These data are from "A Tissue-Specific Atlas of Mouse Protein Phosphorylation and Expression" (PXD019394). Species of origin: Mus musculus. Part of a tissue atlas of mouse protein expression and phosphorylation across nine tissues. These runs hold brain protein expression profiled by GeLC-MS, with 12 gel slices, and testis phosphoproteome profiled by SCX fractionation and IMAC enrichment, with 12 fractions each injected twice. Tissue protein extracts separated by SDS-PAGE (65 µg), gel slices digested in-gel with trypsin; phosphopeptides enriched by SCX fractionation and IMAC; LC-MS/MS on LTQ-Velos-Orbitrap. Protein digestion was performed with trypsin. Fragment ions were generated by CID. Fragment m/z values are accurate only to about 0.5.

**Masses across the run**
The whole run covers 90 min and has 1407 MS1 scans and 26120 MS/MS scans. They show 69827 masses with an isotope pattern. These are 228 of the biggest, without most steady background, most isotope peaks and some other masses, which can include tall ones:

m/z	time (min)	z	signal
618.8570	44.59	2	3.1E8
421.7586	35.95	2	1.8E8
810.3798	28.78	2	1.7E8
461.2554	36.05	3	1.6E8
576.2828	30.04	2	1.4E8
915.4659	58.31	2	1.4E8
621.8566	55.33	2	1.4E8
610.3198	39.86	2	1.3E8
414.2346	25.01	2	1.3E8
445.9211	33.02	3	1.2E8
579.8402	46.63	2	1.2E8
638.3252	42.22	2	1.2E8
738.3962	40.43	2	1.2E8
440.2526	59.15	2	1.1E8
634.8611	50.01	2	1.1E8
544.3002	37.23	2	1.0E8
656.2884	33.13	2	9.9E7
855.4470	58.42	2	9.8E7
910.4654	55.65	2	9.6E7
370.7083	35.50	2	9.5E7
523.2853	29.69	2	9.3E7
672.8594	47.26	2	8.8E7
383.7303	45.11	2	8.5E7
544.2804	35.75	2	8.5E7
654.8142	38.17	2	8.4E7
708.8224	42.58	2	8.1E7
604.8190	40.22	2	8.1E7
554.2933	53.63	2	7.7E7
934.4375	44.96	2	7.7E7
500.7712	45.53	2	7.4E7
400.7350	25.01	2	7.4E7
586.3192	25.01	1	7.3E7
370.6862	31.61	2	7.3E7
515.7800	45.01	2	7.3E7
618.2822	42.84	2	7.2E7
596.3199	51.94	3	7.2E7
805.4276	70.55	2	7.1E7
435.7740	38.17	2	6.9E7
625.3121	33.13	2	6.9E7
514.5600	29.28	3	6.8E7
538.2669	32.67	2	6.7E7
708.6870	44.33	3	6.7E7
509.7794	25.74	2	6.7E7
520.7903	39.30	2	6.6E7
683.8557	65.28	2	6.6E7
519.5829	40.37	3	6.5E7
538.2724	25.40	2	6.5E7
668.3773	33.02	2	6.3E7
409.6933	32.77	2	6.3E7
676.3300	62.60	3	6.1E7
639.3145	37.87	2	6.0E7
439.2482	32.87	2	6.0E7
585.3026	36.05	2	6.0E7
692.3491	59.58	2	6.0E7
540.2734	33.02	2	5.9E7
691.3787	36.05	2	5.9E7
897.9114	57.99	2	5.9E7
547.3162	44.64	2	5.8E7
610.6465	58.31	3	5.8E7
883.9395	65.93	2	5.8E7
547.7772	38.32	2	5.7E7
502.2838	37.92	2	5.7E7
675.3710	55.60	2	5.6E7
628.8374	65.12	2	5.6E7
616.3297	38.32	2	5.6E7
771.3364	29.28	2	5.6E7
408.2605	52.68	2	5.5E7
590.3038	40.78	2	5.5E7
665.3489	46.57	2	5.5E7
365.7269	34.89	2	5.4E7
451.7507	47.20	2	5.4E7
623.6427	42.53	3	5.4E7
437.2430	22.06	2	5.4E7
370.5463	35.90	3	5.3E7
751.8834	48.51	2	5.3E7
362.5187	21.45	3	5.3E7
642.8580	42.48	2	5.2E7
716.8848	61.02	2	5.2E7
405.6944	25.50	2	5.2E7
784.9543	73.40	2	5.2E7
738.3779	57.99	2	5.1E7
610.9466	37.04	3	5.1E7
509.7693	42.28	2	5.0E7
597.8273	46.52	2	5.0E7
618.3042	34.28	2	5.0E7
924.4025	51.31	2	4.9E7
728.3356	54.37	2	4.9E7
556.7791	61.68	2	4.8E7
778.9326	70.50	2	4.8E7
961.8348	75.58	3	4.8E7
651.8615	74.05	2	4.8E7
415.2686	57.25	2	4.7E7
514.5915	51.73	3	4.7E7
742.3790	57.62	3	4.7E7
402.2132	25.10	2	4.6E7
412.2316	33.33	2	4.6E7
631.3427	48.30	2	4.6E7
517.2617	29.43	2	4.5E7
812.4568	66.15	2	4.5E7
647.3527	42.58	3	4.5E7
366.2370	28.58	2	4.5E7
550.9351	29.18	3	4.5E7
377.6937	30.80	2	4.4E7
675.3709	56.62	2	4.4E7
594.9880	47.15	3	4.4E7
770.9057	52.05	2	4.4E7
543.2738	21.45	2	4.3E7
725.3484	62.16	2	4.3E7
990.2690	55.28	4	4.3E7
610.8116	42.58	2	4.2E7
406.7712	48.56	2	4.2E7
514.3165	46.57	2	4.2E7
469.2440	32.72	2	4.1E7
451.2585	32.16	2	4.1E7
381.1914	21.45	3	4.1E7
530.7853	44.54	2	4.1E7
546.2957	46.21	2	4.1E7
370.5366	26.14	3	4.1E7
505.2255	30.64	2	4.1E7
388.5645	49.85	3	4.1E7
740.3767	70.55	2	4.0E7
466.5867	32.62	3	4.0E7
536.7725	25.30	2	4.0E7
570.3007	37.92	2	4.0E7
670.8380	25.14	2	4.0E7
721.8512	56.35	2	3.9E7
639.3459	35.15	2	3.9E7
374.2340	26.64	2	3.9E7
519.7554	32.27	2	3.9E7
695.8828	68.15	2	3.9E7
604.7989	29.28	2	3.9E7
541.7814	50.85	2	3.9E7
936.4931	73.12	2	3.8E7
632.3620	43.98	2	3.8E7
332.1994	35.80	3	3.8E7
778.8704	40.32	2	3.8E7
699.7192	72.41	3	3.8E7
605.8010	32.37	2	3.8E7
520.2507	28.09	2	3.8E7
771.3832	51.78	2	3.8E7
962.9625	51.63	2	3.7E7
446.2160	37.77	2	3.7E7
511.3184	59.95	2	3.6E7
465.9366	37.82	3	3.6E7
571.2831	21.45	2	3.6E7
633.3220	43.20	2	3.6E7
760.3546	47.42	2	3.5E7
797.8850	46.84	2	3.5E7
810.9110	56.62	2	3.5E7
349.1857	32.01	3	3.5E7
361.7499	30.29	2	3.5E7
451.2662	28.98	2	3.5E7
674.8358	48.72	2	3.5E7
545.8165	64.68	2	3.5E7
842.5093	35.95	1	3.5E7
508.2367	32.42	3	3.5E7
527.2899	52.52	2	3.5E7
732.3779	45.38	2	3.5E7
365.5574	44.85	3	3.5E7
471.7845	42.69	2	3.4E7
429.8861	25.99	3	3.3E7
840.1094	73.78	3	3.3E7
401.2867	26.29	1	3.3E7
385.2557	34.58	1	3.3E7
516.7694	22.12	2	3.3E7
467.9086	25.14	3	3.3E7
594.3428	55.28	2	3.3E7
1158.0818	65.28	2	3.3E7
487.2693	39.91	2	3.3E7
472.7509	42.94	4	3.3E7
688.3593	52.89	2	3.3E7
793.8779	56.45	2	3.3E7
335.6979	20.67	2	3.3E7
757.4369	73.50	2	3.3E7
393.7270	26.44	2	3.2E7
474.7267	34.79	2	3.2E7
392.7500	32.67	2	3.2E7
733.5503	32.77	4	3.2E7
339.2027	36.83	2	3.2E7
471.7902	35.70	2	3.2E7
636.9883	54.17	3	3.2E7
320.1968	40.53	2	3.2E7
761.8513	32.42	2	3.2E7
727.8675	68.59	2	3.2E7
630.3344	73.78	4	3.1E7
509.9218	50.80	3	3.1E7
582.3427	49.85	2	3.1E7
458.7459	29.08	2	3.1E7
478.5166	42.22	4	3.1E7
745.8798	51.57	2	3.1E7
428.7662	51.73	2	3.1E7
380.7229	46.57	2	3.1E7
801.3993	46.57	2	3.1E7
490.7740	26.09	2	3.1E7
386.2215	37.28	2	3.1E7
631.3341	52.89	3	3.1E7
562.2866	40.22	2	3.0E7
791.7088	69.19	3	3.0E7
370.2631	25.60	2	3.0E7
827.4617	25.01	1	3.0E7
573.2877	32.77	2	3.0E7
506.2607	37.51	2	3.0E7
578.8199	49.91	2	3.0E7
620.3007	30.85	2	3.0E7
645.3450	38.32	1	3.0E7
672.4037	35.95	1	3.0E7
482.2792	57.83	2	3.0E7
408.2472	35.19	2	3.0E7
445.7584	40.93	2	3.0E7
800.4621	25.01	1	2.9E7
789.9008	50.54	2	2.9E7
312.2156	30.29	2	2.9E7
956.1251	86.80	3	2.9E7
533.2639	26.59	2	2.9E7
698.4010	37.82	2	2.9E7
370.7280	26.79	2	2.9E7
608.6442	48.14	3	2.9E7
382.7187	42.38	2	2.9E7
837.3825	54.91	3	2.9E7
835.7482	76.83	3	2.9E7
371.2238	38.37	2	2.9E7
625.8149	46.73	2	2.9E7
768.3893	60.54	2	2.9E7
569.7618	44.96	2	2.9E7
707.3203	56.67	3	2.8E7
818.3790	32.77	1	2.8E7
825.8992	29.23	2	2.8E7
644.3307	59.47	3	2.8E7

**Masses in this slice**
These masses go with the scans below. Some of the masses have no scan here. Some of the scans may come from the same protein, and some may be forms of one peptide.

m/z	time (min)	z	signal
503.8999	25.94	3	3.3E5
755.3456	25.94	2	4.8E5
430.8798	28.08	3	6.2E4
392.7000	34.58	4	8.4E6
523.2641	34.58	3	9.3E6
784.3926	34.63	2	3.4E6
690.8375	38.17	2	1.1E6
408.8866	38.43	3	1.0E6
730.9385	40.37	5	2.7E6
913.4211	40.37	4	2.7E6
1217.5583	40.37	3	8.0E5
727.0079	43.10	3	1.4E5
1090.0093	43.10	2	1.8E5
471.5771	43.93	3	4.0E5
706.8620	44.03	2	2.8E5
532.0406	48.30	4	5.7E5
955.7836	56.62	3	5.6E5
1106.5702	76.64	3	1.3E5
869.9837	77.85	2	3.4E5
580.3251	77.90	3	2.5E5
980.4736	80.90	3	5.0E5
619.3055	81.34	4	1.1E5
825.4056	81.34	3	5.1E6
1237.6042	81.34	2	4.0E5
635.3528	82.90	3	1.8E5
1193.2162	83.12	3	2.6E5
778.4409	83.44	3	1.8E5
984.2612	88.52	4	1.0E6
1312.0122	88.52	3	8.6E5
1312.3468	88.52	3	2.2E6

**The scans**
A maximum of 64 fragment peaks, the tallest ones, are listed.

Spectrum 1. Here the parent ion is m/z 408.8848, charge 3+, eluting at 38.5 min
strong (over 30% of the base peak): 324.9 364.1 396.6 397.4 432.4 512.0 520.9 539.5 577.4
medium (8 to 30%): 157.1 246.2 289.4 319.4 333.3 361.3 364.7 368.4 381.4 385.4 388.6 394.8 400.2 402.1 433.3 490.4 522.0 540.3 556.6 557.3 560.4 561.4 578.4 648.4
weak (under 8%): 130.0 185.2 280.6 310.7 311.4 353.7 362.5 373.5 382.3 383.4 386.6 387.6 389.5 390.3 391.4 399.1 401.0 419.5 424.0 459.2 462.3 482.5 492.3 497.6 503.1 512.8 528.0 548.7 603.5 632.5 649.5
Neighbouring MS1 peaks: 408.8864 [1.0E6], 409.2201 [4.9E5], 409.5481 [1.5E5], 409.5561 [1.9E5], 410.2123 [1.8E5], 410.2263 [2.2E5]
Proposed sequence: LSC(cam)KASGFNIK
How sure: 99%
From: H4a-3 coding region (A0N8M6)
Peak labels: 333.3: y_6^2+ or a_3 | 361.3: b_3 | 556.6: y_10^2+ | 560.4: b_5

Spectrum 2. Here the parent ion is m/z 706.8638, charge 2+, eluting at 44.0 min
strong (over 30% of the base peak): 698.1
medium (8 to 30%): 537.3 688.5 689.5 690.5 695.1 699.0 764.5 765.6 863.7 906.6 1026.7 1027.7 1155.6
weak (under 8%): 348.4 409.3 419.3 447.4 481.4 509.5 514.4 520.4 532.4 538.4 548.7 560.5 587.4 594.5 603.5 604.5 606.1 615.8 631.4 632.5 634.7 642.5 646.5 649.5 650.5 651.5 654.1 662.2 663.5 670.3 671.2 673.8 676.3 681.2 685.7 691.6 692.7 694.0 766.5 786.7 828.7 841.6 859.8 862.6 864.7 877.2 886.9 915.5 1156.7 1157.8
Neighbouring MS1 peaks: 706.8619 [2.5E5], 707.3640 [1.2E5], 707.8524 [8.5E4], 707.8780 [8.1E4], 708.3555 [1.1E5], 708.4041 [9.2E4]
Proposed sequence: EKEYVNIQSFR
How sure: 99%
From: Inositol polyphosphate 5-phosphatase OCRL (Ocrl, Q6NVF0)
Peak labels: 409.3: y_3 | 520.4: y_4-NH3 | 532.4: b_4-H2O | 537.3: y_4 | 538.4: y_4 M+1 | 631.4: b_5-H2O | 649.5: b_5 | 650.5: y_5 | 651.5: y_5 M+1 | 698.1: p-H2O^2+ | 764.5: y_6 | 765.6: y_6 M+1 | 863.7: y_7 | 864.7: y_7 M+1 | 1026.7: y_8 | 1027.7: y_8 M+1 | 1155.6: y_9 | 1156.7: y_9 M+1

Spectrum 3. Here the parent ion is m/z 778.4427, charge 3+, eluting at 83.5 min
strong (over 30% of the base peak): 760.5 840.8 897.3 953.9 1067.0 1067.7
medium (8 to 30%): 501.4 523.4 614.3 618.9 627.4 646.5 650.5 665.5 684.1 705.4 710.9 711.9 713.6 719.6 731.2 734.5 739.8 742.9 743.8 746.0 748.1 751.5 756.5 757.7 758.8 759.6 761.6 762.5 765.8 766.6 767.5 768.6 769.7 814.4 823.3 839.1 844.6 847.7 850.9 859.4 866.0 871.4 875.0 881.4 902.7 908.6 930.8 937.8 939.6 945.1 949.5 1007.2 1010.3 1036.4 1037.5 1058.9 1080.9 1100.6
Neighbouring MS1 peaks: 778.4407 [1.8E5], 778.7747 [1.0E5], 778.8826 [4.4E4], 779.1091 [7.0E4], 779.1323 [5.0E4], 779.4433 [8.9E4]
Proposed sequence: SINILILEAIENHNLADTVLK
How sure: 99%
From: Mitogen-activated protein kinase kinase kinase 10 (Map3k10, Q66L42)
Peak labels: 627.4: y_11^2+ | 646.5: y_6 | 684.1: y_12^2+ | 719.6: y_13^2+ | 731.2: b_13^2+ | 759.6: y_7 | 840.8: y_15^2+ | 844.6: b_15^2+ | 897.3: y_16^2+ | 937.8: b_17^2+ | 949.5: b_9-H2O | 953.9: y_17^2+ | 1010.3: y_18^2+ | 1037.5: b_19^2+ | 1067.0: y_19^2+

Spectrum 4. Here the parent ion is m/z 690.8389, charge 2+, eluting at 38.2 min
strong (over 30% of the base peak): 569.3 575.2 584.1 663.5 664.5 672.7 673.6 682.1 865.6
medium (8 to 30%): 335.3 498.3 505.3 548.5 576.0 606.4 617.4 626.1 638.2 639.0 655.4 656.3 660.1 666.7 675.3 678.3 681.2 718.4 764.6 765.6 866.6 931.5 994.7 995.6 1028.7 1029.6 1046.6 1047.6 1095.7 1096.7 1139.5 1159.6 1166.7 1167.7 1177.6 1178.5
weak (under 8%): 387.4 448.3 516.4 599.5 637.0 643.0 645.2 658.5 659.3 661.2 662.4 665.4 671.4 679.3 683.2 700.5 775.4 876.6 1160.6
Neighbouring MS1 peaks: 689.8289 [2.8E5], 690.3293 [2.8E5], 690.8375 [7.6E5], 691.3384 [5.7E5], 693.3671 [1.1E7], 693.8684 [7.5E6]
Proposed sequence: DVATETTGTGIMGK
How sure: 99%
From: Inositol polyphosphate 5-phosphatase OCRL (Ocrl, Q6NVF0)
Peak labels: 335.3: y_3 | 387.4: b_4 | 448.3: y_4 | 505.3: y_5 | 516.4: b_5 | 548.5: y_11^2+ | 584.1: y_12^2+ | 599.5: b_6-H2O | 606.4: y_6 | 617.4: b_6 | 663.5: y_7 | 682.1: p-H2O^2+ | 700.5: b_7-H2O | 718.4: b_7 | 764.6: y_8 | 765.6: y_8 M+1 | 775.4: b_8 | 865.6: y_9 | 866.6: y_9 M+1 | 876.6: b_9 | 994.7: y_10 | 995.6: y_10 M+1 | 1028.7: b_11-H2O | 1046.6: b_11 | 1047.6: b_11 M+1 | 1095.7: y_11 | 1096.7: y_11 M+1 | 1159.6: b_12-H2O | 1160.6: b_12-H2O M+1 | 1166.7: y_12 | 1177.6: b_12 | 1178.5: b_12 M+1

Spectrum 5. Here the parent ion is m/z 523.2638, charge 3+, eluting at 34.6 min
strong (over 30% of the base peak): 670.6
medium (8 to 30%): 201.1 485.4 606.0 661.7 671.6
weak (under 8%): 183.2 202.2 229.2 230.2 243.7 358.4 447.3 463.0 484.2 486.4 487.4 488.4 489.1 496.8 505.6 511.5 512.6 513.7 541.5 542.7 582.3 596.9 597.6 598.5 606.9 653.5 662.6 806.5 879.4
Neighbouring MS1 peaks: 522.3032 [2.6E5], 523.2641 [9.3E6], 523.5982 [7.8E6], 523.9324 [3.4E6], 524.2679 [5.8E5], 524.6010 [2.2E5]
Proposed sequence: DLEEDHAC(cam)IPIKK
How sure: 90%
From: Elongation factor 2 (Eef2, P58252)
Peak labels: 201.1: a_2 | 229.2: b_2 | 447.3: y_11^3+ | 484.2: y_8^2+ | 485.4: y_4 | 486.4: y_4 M+1 | 541.5: y_9^2+ | 596.9: y_10-H2O^2+ | 606.0: y_10^2+ | 661.7: y_11-H2O^2+ or y_11-NH3^2+ | 670.6: y_11^2+

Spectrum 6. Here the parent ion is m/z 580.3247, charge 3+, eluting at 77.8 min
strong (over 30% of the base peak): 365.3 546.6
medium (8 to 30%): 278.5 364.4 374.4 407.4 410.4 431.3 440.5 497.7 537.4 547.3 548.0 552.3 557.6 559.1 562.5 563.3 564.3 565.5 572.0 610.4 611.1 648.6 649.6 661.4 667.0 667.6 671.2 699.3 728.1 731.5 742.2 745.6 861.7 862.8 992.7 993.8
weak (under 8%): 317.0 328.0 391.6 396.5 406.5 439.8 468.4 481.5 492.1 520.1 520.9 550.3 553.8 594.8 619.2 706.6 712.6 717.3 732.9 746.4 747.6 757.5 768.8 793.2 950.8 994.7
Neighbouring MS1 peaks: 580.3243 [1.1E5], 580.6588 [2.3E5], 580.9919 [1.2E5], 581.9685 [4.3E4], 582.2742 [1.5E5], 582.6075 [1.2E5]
Proposed sequence: LPIGAQPLAMVAGLEMK
How sure: 90%
From: Inositol polyphosphate 5-phosphatase OCRL (Ocrl, Q6NVF0)
Peak labels: 278.5: y_2 | 374.4: y_7^2+ | 407.4: y_3 | 439.8: y_8^2+ | 546.6: b_11^2+ | 648.6: y_6 | 731.5: b_15^2+ | 747.6: y_7 | 861.7: b_9 | 862.8: b_9 M+1 | 992.7: b_10 | 993.8: b_10 M+1

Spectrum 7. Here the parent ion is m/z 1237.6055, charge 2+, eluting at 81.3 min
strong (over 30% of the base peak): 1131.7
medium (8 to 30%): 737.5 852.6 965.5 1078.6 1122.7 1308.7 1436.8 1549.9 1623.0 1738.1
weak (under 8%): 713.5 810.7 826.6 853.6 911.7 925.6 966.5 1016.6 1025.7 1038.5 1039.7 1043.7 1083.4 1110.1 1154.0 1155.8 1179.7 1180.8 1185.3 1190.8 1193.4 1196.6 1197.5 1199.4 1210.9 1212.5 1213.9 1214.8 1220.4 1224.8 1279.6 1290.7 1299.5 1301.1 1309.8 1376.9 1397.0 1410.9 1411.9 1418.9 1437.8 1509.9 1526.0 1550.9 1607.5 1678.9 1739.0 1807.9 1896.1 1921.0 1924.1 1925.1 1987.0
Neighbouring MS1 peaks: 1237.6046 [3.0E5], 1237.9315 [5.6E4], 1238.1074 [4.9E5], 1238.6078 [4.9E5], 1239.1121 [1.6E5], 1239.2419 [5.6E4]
Proposed sequence: IVPDEIEEIKETLIDWC(cam)DEK
How sure: 99%
From: Gephyrin (Gphn, Q8BUV3)
Peak labels: 737.5: y_5 | 852.6: y_6 | 853.6: y_6 M+1 | 925.6: b_8 | 965.5: y_7 | 966.5: y_7 M+1 | 1025.7: y_16^2+ | 1038.5: b_9 | 1078.6: y_8 | 1122.7: y_18-H2O^2+ | 1131.7: y_18^2+ | 1179.7: y_9 | 1180.8: y_9 M+1 | 1290.7: y_10-H2O | 1308.7: y_10 | 1309.8: y_10 M+1 | 1397.0: b_12 | 1436.8: y_11 | 1437.8: y_11 M+1 | 1509.9: b_13 | 1549.9: y_12 | 1550.9: y_12 M+1 | 1623.0: b_14 | 1678.9: y_13 | 1738.1: b_15 | 1739.0: b_15 M+1 | 1896.1: a_16 | 1921.0: y_15 | 1924.1: b_16 | 1925.1: b_16 M+1

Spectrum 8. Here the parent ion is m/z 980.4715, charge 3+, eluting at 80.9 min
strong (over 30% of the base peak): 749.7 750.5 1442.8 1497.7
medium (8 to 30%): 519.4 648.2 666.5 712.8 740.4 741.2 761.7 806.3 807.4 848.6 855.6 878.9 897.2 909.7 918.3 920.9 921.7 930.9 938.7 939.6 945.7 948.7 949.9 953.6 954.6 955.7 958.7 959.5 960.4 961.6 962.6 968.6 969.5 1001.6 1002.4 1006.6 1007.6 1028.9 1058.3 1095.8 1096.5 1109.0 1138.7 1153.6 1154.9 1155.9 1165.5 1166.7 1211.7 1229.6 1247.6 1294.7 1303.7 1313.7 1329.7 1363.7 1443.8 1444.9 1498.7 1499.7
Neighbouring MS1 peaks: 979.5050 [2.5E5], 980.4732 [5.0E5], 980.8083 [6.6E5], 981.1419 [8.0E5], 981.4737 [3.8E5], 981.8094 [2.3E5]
Proposed sequence: GKDYFLTIGGNYLPSC(cam)FGTSLEALC(cam)R
How sure: 99%
From: Inositol polyphosphate 5-phosphatase OCRL (Ocrl, Q6NVF0)
Peak labels: 519.4: y_4 | 749.7: y_13^2+ | 761.7: y_6 or b_14-H2O^2+ | 806.3: y_14^2+ | 848.6: y_7 | 938.7: b_8 | 939.6: b_8 M+1 | 1001.6: y_18^2+ | 1006.6: y_9 | 1058.3: y_19^2+ | 1109.0: y_20^2+ | 1153.6: y_10 | 1165.5: y_21^2+ | 1313.7: y_11 | 1329.7: b_12 | 1442.8: b_13 | 1443.8: b_13 M+1 | 1497.7: y_13 | 1498.7: y_13 M+1

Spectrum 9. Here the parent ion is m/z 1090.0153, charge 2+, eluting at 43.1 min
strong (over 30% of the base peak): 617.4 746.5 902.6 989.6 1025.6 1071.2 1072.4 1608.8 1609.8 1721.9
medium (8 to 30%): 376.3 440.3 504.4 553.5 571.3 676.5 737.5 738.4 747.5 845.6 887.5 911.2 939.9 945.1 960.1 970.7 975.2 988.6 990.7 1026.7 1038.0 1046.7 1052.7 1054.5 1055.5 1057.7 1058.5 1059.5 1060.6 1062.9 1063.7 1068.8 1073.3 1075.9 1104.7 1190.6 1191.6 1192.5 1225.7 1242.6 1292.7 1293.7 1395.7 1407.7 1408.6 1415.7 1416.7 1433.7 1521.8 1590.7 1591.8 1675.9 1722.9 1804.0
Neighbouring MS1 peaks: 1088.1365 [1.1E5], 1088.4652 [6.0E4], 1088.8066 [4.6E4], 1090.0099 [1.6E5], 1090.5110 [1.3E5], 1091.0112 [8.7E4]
Proposed sequence: ETAGVLSNDTSDSGVELQGGSR
How sure: 99%
From: Transforming, acidic coiled-coil containing protein 1 (Tacc1, F8VQ95)
Peak labels: 376.3: y_4 | 440.3: b_5-H2O | 504.4: y_5 | 553.5: b_6-H2O | 571.3: b_6 | 617.4: y_6 | 746.5: y_7 | 747.5: y_7 M+1 | 845.6: y_8 | 887.5: b_9 | 902.6: y_9 | 911.2: y_18^2+ | 970.7: b_10-H2O | 975.2: y_20^2+ | 988.6: b_10 | 989.6: y_10 | 990.7: y_10 M+1 | 1025.6: y_21^2+ | 1057.7: b_11-H2O | 1058.5: b_11-NH3 | 1059.5: b_11-NH3 M+1 | 1104.7: y_11 | 1190.6: b_12 | 1191.6: y_12 | 1192.5: y_12 M+1 | 1292.7: y_13 | 1293.7: y_13 M+1 | 1407.7: y_14 | 1408.6: y_14 M+1 | 1415.7: b_15-H2O | 1416.7: b_15-NH3 | 1433.7: b_15 | 1521.8: y_15 | 1608.8: y_16 | 1609.8: y_16 M+1 | 1675.9: b_17 | 1721.9: y_17 | 1722.9: y_17 M+1 | 1804.0: b_18

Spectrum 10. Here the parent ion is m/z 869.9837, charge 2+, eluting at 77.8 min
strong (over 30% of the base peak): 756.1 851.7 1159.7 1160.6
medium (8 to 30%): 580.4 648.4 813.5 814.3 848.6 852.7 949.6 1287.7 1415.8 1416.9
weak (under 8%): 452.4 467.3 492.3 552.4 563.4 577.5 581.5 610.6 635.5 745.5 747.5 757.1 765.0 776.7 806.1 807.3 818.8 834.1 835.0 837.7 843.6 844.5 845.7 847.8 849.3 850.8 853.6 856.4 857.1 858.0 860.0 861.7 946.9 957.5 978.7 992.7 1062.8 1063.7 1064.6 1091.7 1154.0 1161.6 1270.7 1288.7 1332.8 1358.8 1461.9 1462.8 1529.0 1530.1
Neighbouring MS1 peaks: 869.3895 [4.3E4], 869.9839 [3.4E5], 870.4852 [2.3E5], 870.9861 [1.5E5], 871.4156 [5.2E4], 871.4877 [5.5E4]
The same neutral mass as scan 6, at another charge and at about the same time. The peaks in common include scan 6's b_10, y_6 and y_7.
Proposed sequence: LPIGAQPLAMVAGLEMK
How sure: 99%
From: Inositol polyphosphate 5-phosphatase OCRL (Ocrl, Q6NVF0)
Peak labels: 452.4: b_5 | 552.4: a_6 | 563.4: b_6-NH3 | 577.5: y_5 | 580.4: b_6 | 581.5: b_6 M+1 | 648.4: y_6 | 747.5: y_7 | 756.1: y_15-H2O^2+ | 765.0: y_15^2+ | 813.5: y_16^2+ | 843.6: b_9-H2O | 949.6: y_9 | 992.7: b_10 | 1091.7: b_11 | 1159.7: y_11 | 1160.6: y_11 M+1 | 1270.7: y_12-NH3 | 1287.7: y_12 | 1288.7: y_12 M+1 | 1332.8: b_14 | 1358.8: y_13 | 1415.8: y_14 | 1416.9: y_14 M+1 | 1461.9: b_15 | 1462.8: b_15 M+1 | 1529.0: y_15 | 1530.1: y_15 M+1

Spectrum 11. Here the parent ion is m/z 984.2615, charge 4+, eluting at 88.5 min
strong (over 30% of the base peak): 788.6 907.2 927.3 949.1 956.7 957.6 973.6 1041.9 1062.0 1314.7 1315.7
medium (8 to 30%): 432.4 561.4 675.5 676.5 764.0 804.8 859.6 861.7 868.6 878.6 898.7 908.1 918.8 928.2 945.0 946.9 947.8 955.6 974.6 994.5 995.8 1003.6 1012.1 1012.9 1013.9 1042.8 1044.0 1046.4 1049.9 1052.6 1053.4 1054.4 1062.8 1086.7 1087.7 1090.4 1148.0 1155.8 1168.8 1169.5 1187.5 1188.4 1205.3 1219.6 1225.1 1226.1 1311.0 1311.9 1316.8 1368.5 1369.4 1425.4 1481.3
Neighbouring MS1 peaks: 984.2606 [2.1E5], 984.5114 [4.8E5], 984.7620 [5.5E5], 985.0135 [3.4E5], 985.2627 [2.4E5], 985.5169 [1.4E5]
Proposed sequence: STLLATIQEHGYPTINLGIVGDNPDDLLNALNEGISR
How sure: 99%
From: Gephyrin (Gphn, Q8BUV3)
Peak labels: 432.4: y_4 | 561.4: y_5 | 675.5: y_6 | 676.5: y_6 M+1 | 764.0: y_14^2+ | 788.6: y_7 | 859.6: y_8 | 878.6: y_16^2+ | 907.2: y_17^2+ | 927.3: b_17^2+ | 955.6: b_18^2+ or y_9-H2O | 956.7: y_18^2+ | 973.6: y_9 | 974.6: y_9 M+1 | 1012.1: b_19^2+ | 1041.9: y_20^2+ | 1062.0: b_20^2+ | 1086.7: y_10 | 1090.4: b_21^2+ | 1148.0: b_22^2+ | 1311.0: y_25^2+ or b_25^2+ | 1314.7: b_12 or y_12 | 1368.5: b_26^2+ | 1481.3: b_28^2+

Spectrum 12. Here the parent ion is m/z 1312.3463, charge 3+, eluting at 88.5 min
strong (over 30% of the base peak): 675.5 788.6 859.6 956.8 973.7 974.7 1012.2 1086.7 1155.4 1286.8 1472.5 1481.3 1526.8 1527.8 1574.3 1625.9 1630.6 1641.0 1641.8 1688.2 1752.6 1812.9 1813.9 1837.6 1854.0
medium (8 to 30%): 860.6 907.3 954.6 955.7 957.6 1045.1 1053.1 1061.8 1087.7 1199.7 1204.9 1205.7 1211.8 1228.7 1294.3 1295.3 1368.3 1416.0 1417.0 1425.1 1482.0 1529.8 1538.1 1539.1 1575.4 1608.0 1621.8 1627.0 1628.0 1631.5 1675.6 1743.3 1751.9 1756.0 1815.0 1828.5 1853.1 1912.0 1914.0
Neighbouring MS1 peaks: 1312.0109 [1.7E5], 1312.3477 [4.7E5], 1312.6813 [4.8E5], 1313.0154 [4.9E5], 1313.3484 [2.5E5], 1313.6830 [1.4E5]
Proposed sequence: STLLATIQEHGYPTINLGIVGDNPDDLLNALNEGISR via the M+1 peak
How sure: 45%
Other candidates: STLLATIQEHGYPTINLGIVGDN(deam)PDDLLNALNEGISR (confidence 20%); STLLATIQEHGYPTIN(deam)LGIVGDNPDDLLNALNEGISR (confidence 10%); STLLATIQEHGYPTINLGIVGDNPDDLLN(deam)ALNEGISR (confidence 5%)
From: Gephyrin (Gphn, Q8BUV3), if the peptide is right
Peak labels for the first candidate: 675.5: y_6 | 788.6: y_7 | 859.6: y_8 | 860.6: y_8 M+1 | 907.3: y_17^2+ | 955.7: b_18^2+ | 956.8: y_18^2+ | 973.7: y_9 | 974.7: y_9 M+1 | 1012.2: b_19^2+ | 1061.8: b_20^2+ | 1086.7: y_10 | 1087.7: y_10 M+1 | 1155.4: y_22^2+ | 1199.7: y_11 | 1204.9: b_23^2+ | 1211.8: y_23^2+ or y_34^3+ | 1368.3: b_26^2+ | 1416.0: b_27-H2O^2+ | 1425.1: b_27^2+ | 1472.5: b_28-H2O^2+ | 1481.3: b_28^2+ | 1526.8: y_14 | 1527.8: y_14 M+1 | 1608.0: b_15-H2O | 1625.9: b_15 | 1627.0: b_15 M+1 | 1630.6: b_31^2+ | 1641.0: y_15 | 1641.8: y_15 M+1 | 1756.0: y_16 | 1812.9: y_17 | 1813.9: y_17 M+1 | 1853.1: b_17 | 1912.0: y_18

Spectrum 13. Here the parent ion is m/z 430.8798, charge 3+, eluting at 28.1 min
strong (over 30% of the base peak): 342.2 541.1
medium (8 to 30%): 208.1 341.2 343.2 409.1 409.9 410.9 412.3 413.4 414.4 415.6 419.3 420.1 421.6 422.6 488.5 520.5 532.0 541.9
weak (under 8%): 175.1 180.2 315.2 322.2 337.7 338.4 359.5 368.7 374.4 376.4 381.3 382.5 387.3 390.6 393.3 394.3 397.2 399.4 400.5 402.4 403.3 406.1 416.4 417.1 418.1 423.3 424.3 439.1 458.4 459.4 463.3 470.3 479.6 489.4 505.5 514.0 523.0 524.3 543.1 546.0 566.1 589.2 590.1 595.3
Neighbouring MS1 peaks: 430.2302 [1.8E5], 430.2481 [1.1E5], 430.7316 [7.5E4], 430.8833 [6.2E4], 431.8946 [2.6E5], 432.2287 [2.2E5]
Proposed sequence: no reliable match

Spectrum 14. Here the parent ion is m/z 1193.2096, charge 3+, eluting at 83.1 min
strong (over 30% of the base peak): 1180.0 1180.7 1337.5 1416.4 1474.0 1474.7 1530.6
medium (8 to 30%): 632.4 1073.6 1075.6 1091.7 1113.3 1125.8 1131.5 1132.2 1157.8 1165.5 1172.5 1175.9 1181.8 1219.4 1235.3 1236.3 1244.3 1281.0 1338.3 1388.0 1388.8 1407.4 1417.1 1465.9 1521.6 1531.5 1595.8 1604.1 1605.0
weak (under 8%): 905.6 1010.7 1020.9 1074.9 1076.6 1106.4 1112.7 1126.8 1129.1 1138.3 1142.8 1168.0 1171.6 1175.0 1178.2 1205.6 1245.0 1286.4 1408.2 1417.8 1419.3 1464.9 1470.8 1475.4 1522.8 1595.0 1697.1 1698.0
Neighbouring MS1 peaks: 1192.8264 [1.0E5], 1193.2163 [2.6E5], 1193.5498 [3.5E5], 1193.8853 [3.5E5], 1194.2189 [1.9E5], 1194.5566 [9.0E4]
Proposed sequence: GQWFIDGTWQPLEEEESNLIEQEHLSC(cam)FR
How sure: 99%
From: DDHD domain containing 1 (Ddhd1, F8WIJ5)
Peak labels: 632.4: b_5 | 905.6: b_8 | 1010.7: y_16^2+ | 1074.9: y_17^2+ | 1091.7: b_9 | 1131.5: y_18^2+ | 1178.2: b_20-H2O^2+ | 1180.0: y_19^2+ | 1205.6: y_9 | 1219.4: b_10 | 1244.3: y_20^2+ | 1337.5: y_21^2+ | 1388.0: y_22^2+ | 1416.4: y_23^2+ | 1474.0: y_24^2+ | 1530.6: y_25^2+ | 1604.1: y_26^2+ | 1697.1: y_27^2+

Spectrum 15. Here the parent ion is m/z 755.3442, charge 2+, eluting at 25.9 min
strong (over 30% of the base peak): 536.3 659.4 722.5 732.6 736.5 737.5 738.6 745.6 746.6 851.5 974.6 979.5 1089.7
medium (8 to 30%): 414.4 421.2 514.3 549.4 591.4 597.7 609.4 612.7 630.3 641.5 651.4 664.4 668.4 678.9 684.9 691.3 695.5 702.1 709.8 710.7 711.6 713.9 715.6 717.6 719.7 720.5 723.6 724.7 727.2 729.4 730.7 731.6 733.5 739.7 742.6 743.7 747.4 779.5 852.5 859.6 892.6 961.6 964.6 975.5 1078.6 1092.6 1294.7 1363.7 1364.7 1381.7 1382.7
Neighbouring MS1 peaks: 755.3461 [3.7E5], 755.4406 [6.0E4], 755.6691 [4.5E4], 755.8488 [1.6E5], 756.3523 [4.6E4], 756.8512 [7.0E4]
Proposed sequence: KSSENLSLDDC(cam)NK
How sure: 99%
From: MAP7 domain-containing protein 2 (Map7d2, A2AG50)
Peak labels: 414.4: b_4-H2O | 421.2: y_3 | 536.3: y_4 | 641.5: b_6-H2O | 651.4: y_5 | 659.4: b_6 | 691.3: y_12^2+ | 729.4: b_7-NH3 | 746.6: p-H2O^2+ | 851.5: y_7 | 852.5: y_7 M+1 | 859.6: b_8 | 964.6: y_8 | 974.6: b_9 | 975.5: b_9 M+1 | 1078.6: y_9 | 1089.7: b_10 | 1294.7: y_11 | 1363.7: b_12 | 1381.7: y_12 | 1382.7: y_12 M+1

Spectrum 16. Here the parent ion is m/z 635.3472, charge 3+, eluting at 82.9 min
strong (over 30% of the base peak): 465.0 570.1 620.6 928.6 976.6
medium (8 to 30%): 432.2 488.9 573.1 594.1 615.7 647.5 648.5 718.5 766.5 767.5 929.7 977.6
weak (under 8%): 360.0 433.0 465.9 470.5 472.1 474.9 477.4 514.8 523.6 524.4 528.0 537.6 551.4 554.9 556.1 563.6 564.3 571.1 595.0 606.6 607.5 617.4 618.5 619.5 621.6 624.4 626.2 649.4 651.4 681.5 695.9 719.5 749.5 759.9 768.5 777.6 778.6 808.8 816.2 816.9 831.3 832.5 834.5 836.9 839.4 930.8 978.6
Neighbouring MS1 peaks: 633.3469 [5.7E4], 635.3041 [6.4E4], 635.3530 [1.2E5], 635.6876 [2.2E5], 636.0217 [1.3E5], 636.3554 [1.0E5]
Proposed sequence: RDFFSLPLPLAPEFVR
How sure: 90%
From: BMP/retinoic acid-inducible neural-specific protein 2 (Brinp2, Q6DFY8)
Peak labels: 432.2: b_7^2+ | 465.0: y_8^2+ | 488.9: b_8^2+ | 570.1: y_10^2+ | 594.1: b_10^2+ | 620.6: b_11-H2O^2+ | 647.5: y_5 | 648.5: y_5 M+1 | 718.5: y_6 | 719.5: y_6 M+1 | 749.5: b_6-NH3 | 766.5: b_6 | 767.5: b_6 M+1 | 928.6: y_8 | 929.7: y_8 M+1 | 976.6: b_8 | 977.6: b_8 M+1

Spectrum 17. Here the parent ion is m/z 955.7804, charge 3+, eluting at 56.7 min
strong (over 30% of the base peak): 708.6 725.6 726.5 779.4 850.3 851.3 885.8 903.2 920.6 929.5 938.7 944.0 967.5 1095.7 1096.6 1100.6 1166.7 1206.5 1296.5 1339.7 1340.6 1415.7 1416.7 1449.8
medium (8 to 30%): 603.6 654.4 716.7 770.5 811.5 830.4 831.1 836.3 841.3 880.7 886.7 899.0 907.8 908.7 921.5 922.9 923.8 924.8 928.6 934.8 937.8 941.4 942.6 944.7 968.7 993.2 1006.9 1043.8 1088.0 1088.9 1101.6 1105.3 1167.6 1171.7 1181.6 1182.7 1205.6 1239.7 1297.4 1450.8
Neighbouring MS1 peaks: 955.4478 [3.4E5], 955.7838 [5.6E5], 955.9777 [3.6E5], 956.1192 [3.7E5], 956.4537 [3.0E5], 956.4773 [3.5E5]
Proposed sequence: C(cam)ILTWHHQ(deam)EPLPWAQSTGNQMSSR
How sure: 75%
Other candidates: C(cam)ILTWHHQEPLPWAQSTGNQMSSR via the M+1 peak (confidence 5%)
The 1 Da shift has two readings: isotope or deamidation.
From: Gephyrin (Gphn, Q8BUV3)
Peak labels for the first candidate: 725.6: y_13^2+ | 779.4: y_7 | 811.5: b_6 | 830.4: y_15^2+ | 850.3: b_13^2+ | 967.5: y_9 | 968.7: y_9 M+1 | 1095.7: y_10 | 1166.7: y_11 | 1167.6: y_11 M+1 | 1206.5: b_9 | 1296.5: y_22^2+ | 1416.7: b_11 | 1449.8: y_13 | 1450.8: y_13 M+1

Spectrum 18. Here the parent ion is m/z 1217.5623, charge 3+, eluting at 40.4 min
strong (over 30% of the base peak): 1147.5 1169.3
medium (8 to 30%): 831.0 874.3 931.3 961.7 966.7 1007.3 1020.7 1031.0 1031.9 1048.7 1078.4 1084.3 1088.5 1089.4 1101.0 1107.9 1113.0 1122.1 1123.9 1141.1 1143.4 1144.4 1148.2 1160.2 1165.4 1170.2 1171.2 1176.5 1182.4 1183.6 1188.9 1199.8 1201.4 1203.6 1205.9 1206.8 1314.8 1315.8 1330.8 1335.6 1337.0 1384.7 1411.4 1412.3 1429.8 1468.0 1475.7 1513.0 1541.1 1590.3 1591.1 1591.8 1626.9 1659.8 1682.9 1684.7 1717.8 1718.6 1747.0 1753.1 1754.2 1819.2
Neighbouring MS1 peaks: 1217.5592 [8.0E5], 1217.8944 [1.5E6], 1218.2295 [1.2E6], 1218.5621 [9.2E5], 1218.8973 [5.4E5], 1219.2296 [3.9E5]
Proposed sequence: GVQC(cam)EEEEEEKKDSGVASTEDSSSSHITAAALAAK
How sure: 90%
From: Gephyrin (Gphn, Q8BUV3)
Peak labels: 874.3: y_18^2+ | 966.7: y_10 | 1031.0: y_22^2+ | 1088.5: y_23^2+ | 1169.3: b_21^2+ | 1201.4: b_10-H2O | 1314.8: y_14 | 1315.8: y_14 M+1 | 1429.8: y_15 | 1475.7: b_12 | 1659.8: y_17 | 1747.0: y_18 | 1753.1: b_34^2+

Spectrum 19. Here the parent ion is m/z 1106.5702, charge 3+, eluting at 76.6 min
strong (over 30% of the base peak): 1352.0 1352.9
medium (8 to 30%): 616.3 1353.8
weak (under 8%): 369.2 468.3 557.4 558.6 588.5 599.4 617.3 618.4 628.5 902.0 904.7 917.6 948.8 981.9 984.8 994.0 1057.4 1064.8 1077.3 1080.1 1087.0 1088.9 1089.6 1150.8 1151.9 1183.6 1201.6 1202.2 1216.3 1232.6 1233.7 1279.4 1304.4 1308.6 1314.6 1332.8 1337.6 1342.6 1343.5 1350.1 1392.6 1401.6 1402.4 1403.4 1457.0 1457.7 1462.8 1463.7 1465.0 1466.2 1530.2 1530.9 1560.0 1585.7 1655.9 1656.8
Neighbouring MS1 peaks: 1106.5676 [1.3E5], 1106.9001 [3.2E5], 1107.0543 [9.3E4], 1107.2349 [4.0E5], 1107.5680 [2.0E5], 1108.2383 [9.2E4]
Proposed sequence: MQEQVPGFTPGLAILQVGDRDDSNLYINVK
How sure: 60%
From: C-1-tetrahydrofolate synthase, cytoplasmic (Mthfd1, Q922D8), if the peptide is right
Peak labels: 616.3: b_5 | 617.3: b_5 M+1 | 1150.8: y_21^2+ | 1201.6: y_22^2+ | 1352.0: y_25^2+ | 1401.6: y_26^2+ | 1530.2: y_28^2+

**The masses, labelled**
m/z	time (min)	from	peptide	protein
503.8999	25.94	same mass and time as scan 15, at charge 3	KSSENLSLDDC(cam)NK	Map7d2
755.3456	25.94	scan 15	KSSENLSLDDC(cam)NK	Map7d2
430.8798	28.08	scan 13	unknown	-
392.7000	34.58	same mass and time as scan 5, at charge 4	DLEEDHAC(cam)IPIKK	Eef2
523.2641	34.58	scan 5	DLEEDHAC(cam)IPIKK	Eef2
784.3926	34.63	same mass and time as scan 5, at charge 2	DLEEDHAC(cam)IPIKK	Eef2
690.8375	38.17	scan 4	DVATETTGTGIMGK	Ocrl
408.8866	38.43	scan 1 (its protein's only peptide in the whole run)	LSC(cam)KASGFNIK	H4a-3 coding region (A0N8M6) (rests on one peptide)
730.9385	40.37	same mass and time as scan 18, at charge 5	GVQC(cam)EEEEEEKKDSGVASTEDSSSSHITAAALAAK	Gphn
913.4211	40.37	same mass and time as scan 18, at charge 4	GVQC(cam)EEEEEEKKDSGVASTEDSSSSHITAAALAAK	Gphn
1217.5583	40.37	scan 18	GVQC(cam)EEEEEEKKDSGVASTEDSSSSHITAAALAAK	Gphn
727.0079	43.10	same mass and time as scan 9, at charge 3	ETAGVLSNDTSDSGVELQGGSR	Tacc1
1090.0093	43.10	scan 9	ETAGVLSNDTSDSGVELQGGSR	Tacc1
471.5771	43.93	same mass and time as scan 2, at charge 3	EKEYVNIQSFR	Ocrl
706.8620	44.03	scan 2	EKEYVNIQSFR	Ocrl
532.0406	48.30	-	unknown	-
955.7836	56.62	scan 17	C(cam)ILTWHHQ(deam)EPLPWAQSTGNQMSSR (uncertain)	Gphn
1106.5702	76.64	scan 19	MQEQVPGFTPGLAILQVGDRDDSNLYINVK (uncertain)	Mthfd1, if the peptide is right
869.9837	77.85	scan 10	LPIGAQPLAMVAGLEMK	Ocrl
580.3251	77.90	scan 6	LPIGAQPLAMVAGLEMK	Ocrl
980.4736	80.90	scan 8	GKDYFLTIGGNYLPSC(cam)FGTSLEALC(cam)R	Ocrl
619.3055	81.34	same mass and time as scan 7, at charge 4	IVPDEIEEIKETLIDWC(cam)DEK	Gphn
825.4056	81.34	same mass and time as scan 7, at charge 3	IVPDEIEEIKETLIDWC(cam)DEK	Gphn
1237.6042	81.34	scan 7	IVPDEIEEIKETLIDWC(cam)DEK	Gphn
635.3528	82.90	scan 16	RDFFSLPLPLAPEFVR	Brinp2
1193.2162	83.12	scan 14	GQWFIDGTWQPLEEEESNLIEQEHLSC(cam)FR	Ddhd1
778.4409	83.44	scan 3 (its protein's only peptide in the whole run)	SINILILEAIENHNLADTVLK	Map3k10 (rests on one peptide)
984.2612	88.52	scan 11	STLLATIQEHGYPTINLGIVGDNPDDLLNALNEGISR	Gphn
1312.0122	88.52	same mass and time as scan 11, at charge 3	STLLATIQEHGYPTINLGIVGDNPDDLLNALNEGISR	Gphn
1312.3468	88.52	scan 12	STLLATIQEHGYPTINLGIVGDNPDDLLNALNEGISR via the M+1 peak (only a guess)	Gphn, if the peptide is right

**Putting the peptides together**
- Scans 2, 4, 6, 8 and 10: 4 peptides of Inositol polyphosphate 5-phosphatase OCRL (Ocrl, Q6NVF0). These scans cover residues 5-21, 230-240, 337-350 and 663-688 of its 900 residues.
- Scans 7, 11, 17 and 18: 4 peptides of Gephyrin (Gphn, Q8BUV3). These scans cover residues 58-77, 209-243, 561-597 and 709-732 of its 769 residues. Scan 12 may belong here too.